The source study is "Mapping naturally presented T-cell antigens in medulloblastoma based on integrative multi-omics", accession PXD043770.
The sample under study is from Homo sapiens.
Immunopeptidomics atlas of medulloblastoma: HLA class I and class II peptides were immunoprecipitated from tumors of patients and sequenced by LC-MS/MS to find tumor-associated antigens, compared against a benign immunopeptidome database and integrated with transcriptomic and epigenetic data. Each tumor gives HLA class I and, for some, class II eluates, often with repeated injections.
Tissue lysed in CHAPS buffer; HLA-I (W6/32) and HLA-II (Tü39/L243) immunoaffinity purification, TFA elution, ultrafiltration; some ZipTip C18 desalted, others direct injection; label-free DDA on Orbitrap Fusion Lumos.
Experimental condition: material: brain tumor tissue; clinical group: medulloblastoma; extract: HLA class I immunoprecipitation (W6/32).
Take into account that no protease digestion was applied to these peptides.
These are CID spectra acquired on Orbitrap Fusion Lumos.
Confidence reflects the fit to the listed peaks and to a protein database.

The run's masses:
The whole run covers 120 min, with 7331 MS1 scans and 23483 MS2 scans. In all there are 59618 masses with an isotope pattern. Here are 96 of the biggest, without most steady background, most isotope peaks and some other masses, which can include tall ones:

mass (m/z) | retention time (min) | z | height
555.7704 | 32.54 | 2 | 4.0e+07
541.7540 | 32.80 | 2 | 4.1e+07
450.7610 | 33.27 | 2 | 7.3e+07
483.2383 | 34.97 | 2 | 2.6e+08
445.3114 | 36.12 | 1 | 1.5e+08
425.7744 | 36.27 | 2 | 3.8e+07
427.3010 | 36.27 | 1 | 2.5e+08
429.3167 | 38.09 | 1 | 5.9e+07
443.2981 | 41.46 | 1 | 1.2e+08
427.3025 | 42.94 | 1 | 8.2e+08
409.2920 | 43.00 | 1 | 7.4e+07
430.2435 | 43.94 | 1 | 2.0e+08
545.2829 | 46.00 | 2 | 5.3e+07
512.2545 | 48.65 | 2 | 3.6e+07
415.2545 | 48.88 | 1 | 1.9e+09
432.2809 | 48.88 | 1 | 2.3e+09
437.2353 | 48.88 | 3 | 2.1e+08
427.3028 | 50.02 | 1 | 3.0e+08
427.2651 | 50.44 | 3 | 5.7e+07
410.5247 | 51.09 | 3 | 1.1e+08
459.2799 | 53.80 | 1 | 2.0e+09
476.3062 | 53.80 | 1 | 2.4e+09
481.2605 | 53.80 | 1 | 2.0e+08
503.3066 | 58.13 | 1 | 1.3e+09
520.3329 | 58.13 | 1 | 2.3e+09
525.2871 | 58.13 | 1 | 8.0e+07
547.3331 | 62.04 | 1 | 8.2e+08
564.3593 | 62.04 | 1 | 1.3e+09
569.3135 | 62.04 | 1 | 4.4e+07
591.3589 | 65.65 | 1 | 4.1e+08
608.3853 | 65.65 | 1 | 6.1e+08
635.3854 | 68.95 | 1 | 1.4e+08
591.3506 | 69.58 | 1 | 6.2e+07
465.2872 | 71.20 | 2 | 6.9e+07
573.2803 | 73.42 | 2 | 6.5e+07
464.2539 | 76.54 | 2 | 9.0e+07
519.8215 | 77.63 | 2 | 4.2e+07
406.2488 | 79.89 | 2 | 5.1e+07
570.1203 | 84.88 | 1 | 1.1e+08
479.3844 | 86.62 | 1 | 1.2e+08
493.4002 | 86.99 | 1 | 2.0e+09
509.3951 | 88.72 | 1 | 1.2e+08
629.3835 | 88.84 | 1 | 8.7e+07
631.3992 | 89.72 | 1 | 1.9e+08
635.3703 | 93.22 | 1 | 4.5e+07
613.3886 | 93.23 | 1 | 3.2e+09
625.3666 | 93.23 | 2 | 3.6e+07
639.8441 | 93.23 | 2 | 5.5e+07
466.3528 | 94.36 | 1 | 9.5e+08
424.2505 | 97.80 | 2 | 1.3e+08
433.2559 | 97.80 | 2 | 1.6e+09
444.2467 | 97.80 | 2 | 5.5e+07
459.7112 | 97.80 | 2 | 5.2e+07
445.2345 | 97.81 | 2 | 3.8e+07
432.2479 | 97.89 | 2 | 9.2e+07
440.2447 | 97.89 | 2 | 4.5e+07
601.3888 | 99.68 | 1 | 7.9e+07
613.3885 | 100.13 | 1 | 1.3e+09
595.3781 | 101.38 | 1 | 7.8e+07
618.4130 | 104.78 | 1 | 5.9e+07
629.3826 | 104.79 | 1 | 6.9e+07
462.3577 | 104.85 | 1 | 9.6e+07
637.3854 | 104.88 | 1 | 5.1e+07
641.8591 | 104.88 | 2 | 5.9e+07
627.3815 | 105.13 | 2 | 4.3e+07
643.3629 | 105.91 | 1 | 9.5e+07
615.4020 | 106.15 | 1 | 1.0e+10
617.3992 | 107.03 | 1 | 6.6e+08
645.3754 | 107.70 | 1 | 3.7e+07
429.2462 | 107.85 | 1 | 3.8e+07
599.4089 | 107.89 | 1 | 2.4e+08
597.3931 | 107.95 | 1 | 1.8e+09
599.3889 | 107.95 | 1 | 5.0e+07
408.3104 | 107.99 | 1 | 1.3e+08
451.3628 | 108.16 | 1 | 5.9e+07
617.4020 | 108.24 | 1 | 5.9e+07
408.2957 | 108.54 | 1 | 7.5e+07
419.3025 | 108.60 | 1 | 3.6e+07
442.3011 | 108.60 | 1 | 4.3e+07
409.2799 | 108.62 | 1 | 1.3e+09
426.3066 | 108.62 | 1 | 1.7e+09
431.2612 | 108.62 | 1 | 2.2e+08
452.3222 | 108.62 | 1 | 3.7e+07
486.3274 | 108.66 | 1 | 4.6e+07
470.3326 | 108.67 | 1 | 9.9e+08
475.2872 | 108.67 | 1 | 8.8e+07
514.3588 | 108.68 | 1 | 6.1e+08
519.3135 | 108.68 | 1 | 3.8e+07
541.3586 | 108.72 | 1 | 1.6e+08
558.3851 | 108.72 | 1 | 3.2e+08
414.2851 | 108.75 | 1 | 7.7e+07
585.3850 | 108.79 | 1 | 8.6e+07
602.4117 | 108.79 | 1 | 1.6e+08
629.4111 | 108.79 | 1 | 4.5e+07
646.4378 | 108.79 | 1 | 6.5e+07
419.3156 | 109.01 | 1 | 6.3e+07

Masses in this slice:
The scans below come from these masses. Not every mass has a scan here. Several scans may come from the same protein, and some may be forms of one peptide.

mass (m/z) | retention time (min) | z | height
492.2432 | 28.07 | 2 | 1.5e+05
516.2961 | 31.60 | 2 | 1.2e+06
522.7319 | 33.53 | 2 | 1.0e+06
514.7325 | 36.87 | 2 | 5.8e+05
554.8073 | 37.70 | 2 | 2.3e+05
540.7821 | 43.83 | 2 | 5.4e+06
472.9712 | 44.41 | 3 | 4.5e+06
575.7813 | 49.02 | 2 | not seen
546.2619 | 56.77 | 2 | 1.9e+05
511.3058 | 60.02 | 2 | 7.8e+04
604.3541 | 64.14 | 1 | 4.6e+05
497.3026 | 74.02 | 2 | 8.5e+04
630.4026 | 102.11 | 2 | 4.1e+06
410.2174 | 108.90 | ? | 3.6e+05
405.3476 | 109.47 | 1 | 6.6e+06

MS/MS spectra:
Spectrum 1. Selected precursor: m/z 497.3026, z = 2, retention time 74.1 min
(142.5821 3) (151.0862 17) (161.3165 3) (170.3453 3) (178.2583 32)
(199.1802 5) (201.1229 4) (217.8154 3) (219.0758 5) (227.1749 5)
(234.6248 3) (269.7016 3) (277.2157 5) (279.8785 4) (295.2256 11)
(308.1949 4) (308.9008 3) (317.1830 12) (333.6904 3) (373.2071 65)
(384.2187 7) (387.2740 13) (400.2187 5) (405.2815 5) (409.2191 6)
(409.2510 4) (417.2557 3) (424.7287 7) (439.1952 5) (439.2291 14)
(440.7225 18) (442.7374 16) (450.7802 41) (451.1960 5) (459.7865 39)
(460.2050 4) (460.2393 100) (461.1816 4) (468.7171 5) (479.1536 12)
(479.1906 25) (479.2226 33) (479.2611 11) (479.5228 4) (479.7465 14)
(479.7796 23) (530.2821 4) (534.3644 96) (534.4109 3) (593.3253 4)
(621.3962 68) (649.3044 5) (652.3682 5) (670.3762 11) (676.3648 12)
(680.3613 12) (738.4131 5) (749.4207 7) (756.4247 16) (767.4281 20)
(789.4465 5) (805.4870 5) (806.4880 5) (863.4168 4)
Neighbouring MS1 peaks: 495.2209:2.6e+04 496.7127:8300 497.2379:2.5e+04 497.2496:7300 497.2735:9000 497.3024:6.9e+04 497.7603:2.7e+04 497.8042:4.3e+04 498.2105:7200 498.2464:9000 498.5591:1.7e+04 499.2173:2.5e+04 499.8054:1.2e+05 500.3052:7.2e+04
Rank 1: LLPPLSPSLG
Confidence: firm, 99%
Identified fragments:
y5 460.2393
b5 534.3644
b6 621.3962
y4 373.2071
y8 767.4281
y7 670.3762
y8-H2O 749.4207
y7-H2O 652.3682
b8 isotope 806.4880
b2 227.1749
b8 805.4870
a2 199.1802
internal-LPP 308.1949
Probably co-isolated: SLAQYLINA (2+, m/z 496.77): b2 201.1229, y3 317.1830, b4 400.2187, y5 593.3253, b6 676.3648, b7 789.4465

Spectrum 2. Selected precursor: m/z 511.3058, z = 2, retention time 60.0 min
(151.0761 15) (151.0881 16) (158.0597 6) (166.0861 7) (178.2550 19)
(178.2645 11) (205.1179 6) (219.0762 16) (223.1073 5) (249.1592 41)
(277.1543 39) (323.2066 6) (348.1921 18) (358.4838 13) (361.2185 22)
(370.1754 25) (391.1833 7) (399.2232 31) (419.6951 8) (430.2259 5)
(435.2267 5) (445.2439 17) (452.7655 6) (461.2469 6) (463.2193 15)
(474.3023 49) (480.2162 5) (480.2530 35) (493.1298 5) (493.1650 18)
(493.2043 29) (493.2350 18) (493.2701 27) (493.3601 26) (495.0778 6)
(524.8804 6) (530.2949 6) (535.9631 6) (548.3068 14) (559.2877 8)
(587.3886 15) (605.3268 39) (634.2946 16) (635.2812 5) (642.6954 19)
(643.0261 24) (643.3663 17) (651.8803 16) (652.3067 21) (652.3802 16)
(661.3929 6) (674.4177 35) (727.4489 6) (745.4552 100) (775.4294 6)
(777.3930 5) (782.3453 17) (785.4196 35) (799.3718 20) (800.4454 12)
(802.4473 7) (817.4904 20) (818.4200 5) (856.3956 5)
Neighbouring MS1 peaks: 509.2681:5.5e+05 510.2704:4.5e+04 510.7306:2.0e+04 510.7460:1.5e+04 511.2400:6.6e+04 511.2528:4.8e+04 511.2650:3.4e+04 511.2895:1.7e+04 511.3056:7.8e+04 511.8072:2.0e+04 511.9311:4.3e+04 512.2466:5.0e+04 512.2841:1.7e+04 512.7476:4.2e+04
Rank 1: YLASLIRSV
Confidence: firm, 99%
Identified fragments:
y7 745.4552
y4 474.3023
a2 249.1592
b2 277.1543
y6 674.4177
y3 361.2185
b7 817.4904
b3 348.1921
y5 587.3886
b5 548.3068
b6 661.3929
b5-H2O 530.2949
b8++ 452.7655
y2 205.1179
y7-H2O 727.4489
b4 435.2267

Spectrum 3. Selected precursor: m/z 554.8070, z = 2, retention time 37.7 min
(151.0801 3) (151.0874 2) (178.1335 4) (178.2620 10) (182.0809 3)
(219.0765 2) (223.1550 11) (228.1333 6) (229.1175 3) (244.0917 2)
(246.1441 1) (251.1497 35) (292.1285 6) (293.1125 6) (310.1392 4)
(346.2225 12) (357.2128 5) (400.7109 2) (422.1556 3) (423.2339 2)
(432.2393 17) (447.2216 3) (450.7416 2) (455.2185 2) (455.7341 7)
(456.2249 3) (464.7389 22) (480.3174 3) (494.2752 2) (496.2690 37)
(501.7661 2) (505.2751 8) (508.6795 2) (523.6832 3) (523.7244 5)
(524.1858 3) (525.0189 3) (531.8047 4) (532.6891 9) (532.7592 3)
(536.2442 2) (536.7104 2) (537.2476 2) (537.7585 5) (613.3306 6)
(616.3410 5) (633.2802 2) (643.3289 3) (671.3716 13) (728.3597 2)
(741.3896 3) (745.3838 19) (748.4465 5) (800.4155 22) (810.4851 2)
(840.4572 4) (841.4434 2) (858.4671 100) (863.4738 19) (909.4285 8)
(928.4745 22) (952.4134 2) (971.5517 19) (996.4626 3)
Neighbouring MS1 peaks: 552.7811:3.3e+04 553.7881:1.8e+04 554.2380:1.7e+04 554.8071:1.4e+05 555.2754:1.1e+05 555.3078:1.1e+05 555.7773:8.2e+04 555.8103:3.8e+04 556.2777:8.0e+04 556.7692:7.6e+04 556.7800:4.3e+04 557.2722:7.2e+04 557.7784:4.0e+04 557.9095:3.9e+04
Rank 1: HLLERVDQV
Confidence: firm, 99%
Identified fragments:
y7 858.4671
b8++ 496.2690
b2 251.1497
y6 745.3838
y8 971.5517
b7 863.4738
b7++ 432.2393
b3-H2O 346.2225
a2 223.1550
y2-H2O 228.1333
y5 616.3410
b6 748.4465
y7-H2O 840.4572
y2-NH3 229.1175
y7-NH3 841.4434
y6-NH3 728.3597
internal-DQ 244.0917
b7-H2O++ 423.2339
y2 246.1441

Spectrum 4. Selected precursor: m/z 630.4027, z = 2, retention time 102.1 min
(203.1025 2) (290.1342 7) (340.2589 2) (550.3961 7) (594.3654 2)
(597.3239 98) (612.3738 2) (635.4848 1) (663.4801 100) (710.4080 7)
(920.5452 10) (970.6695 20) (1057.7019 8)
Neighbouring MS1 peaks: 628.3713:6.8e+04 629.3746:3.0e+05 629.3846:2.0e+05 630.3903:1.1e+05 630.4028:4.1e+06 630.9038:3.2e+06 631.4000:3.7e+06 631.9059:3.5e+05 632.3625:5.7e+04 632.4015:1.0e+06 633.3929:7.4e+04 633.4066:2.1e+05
Rank 1: LLLPLLPPLSPS
Confidence: good, 90%
Identified fragments:
b6 663.4801
y6 597.3239
b9 970.6695
y9 920.5452
b10 1057.7019
y7 710.4080
y3 290.1342
b5 550.3961
b3 340.2589
y2 203.1025
a6 635.4848

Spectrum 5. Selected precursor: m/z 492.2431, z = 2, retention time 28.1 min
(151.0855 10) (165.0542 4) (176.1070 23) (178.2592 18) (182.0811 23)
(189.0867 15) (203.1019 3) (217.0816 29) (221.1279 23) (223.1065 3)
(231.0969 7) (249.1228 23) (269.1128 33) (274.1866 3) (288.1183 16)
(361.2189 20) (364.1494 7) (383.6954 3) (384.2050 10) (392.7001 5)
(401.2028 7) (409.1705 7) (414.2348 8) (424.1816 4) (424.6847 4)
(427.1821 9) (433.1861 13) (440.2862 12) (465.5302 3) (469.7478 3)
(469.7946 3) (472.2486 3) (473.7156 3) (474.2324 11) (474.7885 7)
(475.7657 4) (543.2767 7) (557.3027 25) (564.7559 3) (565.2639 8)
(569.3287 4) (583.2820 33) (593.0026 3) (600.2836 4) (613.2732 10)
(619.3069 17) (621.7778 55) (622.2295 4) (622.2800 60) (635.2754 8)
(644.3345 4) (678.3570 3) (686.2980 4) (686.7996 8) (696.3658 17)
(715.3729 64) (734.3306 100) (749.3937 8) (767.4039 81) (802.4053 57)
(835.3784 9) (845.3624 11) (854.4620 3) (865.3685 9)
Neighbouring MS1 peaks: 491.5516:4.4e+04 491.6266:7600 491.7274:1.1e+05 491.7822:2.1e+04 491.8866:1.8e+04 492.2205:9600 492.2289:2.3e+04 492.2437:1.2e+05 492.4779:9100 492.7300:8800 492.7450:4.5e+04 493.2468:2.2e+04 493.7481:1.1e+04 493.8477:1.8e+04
Rank 1: SEALRSASY
Confidence: firm, 99%
Identified fragments:
y7 767.4039
b7 715.3729
b8 802.4053
y2 269.1128
y5 583.2820
b2 217.0816
b5 557.3027
y1 182.0811
y6 696.3658
b3 288.1183
a2 189.0867
y7++ 384.2050
y4 427.1821
y7-H2O 749.3937
b4 401.2028
y4-H2O 409.1705
b8-H2O++ 392.7001
b6 644.3345
y6-H2O 678.3570

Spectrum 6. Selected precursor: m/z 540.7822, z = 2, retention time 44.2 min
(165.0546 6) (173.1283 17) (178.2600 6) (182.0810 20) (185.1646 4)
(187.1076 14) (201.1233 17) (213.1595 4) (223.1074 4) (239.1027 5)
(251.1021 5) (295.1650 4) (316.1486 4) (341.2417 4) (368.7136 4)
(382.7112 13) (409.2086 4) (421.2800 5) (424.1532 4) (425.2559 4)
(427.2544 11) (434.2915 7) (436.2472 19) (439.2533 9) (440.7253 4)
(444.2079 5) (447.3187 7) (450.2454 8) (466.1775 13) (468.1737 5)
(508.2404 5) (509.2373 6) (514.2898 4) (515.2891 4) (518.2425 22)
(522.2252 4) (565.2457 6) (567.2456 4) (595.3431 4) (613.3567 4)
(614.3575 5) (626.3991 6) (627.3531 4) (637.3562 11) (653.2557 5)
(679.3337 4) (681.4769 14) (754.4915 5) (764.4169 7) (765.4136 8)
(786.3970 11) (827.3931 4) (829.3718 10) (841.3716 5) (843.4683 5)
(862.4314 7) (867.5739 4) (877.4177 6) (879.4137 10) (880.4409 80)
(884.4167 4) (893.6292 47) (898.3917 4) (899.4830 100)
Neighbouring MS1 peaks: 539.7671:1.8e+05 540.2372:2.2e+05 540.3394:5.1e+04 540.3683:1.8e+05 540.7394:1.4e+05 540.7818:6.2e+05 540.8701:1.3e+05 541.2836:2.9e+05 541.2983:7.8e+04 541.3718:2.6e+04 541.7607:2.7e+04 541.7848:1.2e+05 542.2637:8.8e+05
Rank 1: TVDQVKDLY
Confidence: firm, 99%
Identified fragments:
b8 899.4830
y7 880.4409
y1 182.0810
a2 173.1283
b2 201.1233
b7 786.3970
y5 637.3562
b8++ 450.2454
y6 765.4136
y7-H2O 862.4314
b4 444.2079
b3 316.1486
y7++ 440.7253
y2 295.1650

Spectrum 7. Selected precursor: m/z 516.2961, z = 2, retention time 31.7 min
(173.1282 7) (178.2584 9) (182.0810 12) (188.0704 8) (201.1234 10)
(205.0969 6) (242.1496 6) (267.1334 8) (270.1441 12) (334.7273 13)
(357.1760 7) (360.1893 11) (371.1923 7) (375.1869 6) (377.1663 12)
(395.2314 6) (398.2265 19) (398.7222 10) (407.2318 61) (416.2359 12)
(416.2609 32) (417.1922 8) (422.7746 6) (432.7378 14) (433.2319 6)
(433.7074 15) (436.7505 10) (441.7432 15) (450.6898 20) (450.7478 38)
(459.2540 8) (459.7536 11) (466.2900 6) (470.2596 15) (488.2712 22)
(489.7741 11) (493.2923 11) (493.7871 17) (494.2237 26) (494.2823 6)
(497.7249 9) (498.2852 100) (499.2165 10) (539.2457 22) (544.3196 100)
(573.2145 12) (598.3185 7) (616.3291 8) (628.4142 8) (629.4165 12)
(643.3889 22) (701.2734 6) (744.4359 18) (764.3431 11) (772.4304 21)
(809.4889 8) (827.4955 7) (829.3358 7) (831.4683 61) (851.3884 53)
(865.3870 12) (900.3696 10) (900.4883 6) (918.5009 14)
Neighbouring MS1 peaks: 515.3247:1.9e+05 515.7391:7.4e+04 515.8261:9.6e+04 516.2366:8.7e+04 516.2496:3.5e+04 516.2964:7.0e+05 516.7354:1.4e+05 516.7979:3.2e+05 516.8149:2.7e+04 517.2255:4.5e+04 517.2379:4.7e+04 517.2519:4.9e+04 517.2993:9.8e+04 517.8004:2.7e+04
Rank 1: ISSTVQRQL
Confidence: firm, 99%
Identified fragments:
y4 544.3196
y7-H2O++ 407.2318
y7 831.4683
b8++ 450.7478
y3 416.2609
b5 488.2712
y5 643.3889
b7 772.4304
y6 744.4359
b5-H2O 470.2596
b8-H2O++ 441.7432
y8 918.5009
b3-H2O 270.1441
y7++ 416.2359
y8++ 459.7536
b2 201.1234
b6 616.3291
b4-H2O 371.1923
b6-H2O 598.3185
a2 173.1282
internal-SSTV 375.1869
y2-H2O 242.1496
b8 900.4883

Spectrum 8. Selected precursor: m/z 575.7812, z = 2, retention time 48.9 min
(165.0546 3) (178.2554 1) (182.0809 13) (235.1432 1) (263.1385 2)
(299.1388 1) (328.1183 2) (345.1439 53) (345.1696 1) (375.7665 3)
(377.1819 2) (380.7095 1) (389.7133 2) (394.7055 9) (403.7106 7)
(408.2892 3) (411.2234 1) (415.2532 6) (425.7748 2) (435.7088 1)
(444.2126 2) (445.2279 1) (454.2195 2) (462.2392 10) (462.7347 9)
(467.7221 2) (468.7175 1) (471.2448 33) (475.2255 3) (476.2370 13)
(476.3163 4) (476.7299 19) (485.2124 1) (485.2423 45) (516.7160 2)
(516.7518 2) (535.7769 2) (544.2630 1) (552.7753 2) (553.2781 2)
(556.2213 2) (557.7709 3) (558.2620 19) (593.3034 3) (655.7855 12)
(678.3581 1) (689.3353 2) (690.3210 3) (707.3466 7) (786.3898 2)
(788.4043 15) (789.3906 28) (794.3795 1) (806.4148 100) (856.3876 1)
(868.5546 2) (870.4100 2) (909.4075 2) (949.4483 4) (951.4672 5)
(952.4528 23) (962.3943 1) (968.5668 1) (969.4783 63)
Rank 1: QLDHVNVYY
Confidence: firm, 99%
Identified fragments:
b7 806.4148
b8 969.4783
y2 345.1439
b8++ 485.2423
b7-NH3 789.3906
b8-NH3 952.4528
b8-NH3++ 476.7299
b7-H2O 788.4043
b8-H2O++ 476.2370
y1 182.0809
b7-H2O++ 394.7055
b7++ 403.7106
b6 707.3466
b8-H2O 951.4672
b6-NH3 690.3210
b5 593.3034
y3 444.2126
b6-H2O 689.3353
y7 909.4075
internal-VY 263.1385
internal-NVY 377.1819
internal-VY-CO 235.1432
b6-H2O++ 345.1696
y6 794.3795

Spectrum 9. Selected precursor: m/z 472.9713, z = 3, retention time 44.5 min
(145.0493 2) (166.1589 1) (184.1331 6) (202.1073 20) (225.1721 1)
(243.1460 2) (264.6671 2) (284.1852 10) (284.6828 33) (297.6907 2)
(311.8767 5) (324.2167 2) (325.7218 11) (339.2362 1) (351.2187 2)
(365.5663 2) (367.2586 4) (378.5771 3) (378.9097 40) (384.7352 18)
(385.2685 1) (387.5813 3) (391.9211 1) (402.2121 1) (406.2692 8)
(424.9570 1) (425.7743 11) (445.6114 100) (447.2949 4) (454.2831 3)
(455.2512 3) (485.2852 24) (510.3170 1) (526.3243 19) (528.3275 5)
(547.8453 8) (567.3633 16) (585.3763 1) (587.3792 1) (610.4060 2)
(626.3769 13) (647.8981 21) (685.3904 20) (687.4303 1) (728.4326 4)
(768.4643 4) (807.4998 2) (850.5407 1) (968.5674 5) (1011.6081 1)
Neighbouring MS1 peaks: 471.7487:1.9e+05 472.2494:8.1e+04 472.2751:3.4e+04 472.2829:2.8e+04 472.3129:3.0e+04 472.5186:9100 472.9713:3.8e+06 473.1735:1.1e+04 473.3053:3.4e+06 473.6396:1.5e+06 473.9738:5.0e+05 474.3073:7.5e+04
Rank 1: no peptide assigned

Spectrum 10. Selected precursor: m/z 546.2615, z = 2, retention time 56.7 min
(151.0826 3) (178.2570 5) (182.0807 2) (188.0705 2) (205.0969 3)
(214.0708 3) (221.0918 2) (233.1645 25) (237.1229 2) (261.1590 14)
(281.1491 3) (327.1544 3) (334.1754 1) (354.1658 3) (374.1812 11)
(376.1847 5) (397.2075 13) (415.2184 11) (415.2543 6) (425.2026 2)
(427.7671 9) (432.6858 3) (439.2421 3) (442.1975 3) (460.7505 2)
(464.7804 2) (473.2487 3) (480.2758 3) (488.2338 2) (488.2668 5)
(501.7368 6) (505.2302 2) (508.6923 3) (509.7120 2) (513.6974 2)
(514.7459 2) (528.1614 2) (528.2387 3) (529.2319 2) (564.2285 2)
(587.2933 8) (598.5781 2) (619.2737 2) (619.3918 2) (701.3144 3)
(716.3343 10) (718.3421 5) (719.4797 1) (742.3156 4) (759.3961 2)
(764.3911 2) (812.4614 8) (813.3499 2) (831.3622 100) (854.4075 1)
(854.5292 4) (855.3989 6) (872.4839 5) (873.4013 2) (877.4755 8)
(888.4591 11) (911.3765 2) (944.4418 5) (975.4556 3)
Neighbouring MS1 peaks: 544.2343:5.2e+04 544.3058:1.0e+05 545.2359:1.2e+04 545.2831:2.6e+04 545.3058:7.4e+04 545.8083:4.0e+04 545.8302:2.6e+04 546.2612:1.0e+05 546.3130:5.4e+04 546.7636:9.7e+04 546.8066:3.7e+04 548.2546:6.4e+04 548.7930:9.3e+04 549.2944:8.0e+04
Rank 1: FLDENVHFA
Confidence: firm, 99%
Identified fragments:
y7 831.3622
a2 233.1645
b2 261.1590
y3 374.1812
y6 716.3343
y5 587.2933
b7 855.3989
b8++ 501.7368
b6 718.3421
b3 376.1847
y8 944.4418
y4 473.2487
b6-NH3 701.3144
b5 619.2737
y2 237.1229
b4 505.2302
y7-H2O 813.3499

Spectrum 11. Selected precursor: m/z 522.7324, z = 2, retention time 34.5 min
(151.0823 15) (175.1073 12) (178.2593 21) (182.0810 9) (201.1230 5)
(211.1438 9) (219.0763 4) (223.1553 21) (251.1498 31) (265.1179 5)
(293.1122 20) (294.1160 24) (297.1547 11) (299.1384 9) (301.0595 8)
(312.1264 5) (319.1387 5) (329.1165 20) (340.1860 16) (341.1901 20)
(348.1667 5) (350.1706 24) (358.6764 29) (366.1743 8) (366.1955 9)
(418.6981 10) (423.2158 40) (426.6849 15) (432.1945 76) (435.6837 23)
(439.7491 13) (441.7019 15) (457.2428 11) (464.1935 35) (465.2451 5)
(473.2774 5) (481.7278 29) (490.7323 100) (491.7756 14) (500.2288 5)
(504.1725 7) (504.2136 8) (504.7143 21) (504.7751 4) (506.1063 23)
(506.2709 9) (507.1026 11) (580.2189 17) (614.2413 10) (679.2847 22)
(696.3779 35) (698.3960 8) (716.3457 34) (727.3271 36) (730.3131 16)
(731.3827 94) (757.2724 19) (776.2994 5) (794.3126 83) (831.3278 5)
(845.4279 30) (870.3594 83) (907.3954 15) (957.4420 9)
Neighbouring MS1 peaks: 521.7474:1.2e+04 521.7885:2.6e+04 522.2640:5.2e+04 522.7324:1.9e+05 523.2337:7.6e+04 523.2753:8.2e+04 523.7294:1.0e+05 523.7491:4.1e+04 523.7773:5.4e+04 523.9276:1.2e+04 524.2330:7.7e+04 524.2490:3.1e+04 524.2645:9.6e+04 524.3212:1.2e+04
Rank 1: HIDVGGHM(+15.99)Y
Confidence: firm, 99%
Identified fragments:
prec-CH4SO++ 490.7323
y7 794.3126
b8++ 432.1945
b7 716.3457
b2 251.1498
b7++ 358.6764
y6 679.2847
a2 223.1553
y2 329.1165
y5 580.2189
y7-CH4SO 730.3131
y8 907.3954
y1 182.0810
b3 366.1743
b3-H2O 348.1667
y2-CH4SO 265.1179
y7-H2O 776.2994
b4 465.2451

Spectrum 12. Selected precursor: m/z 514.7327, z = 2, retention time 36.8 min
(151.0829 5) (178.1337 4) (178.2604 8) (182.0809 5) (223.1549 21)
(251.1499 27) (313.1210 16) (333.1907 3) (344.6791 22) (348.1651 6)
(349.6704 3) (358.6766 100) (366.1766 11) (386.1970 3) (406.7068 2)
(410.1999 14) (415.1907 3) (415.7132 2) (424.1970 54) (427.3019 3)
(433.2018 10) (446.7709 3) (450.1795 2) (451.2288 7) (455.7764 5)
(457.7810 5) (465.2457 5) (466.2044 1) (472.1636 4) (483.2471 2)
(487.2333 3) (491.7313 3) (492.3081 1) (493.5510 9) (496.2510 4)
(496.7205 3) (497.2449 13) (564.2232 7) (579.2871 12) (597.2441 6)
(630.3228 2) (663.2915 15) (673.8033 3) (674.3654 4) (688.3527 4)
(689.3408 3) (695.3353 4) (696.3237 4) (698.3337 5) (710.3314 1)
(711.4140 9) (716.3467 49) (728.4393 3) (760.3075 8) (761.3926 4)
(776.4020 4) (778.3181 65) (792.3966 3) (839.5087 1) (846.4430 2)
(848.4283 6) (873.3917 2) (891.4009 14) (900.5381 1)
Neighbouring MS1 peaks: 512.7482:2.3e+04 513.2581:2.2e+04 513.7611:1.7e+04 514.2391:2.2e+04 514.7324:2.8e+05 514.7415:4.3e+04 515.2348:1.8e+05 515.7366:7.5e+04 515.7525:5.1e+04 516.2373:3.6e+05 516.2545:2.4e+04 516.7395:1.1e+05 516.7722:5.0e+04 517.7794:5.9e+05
Against scan 11, the neutral mass is about 16.00 Da lighter. Recurring here: scan 11's b2, b3, b4, b7, b7++ and y1. Shifted by that mass, divided by the ion's charge: that scan's b8++ to 424.1970, y2 to 313.1210, y5 to 564.2232, y6 to 663.2915, y7 to 778.3181.
Rank 1: HIDVGGHMY
Confidence: firm, 99%
Identified fragments:
b7++ 358.6766
y7 778.3181
b8++ 424.1970
b7 716.3467
b2 251.1499
a2 223.1549
y2 313.1210
y6 663.2915
y8 891.4009
b6 579.2871
b3 366.1766
y7-H2O 760.3075
y5 564.2232
b3-H2O 348.1651
b7-H2O 698.3337
y1 182.0809
b4 465.2457
a7 688.3527
b8-H2O++ 415.1907
b7-H2O++ 349.6704
y3 450.1795
y8-H2O 873.3917

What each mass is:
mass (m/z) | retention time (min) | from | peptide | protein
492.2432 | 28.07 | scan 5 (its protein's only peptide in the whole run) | SEALRSASY | CALCRL (rests on one peptide)
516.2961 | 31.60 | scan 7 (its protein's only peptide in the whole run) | ISSTVQRQL | RHBDF2 (rests on one peptide)
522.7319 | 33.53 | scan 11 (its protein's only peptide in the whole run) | HIDVGGHM(+15.99)Y | KCTD15 (or a close relative) (rests on one peptide)
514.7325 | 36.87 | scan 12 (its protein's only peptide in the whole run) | HIDVGGHMY | KCTD15 (or a close relative) (rests on one peptide)
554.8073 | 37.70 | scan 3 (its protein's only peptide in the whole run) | HLLERVDQV | NIN (rests on one peptide)
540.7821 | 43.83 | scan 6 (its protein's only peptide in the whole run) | TVDQVKDLY | CP (rests on one peptide)
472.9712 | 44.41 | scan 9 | unassigned | -
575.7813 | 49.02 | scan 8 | QLDHVNVYY | RAPH1
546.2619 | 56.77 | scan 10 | FLDENVHFA | DPP8
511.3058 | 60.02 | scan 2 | YLASLIRSV | PSMD7
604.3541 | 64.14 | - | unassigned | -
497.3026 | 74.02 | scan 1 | LLPPLSPSLG | IGFBPL1
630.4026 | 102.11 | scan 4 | LLLPLLPPLSPS | IGFBPL1
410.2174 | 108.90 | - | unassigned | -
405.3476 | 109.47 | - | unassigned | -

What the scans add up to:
- Scans 1 and 4: 2 peptides of Insulin-like growth factor-binding protein-like 1 (IGFBPL1, Q8WX77). These scans cover residues 14-27 of its 278 residues.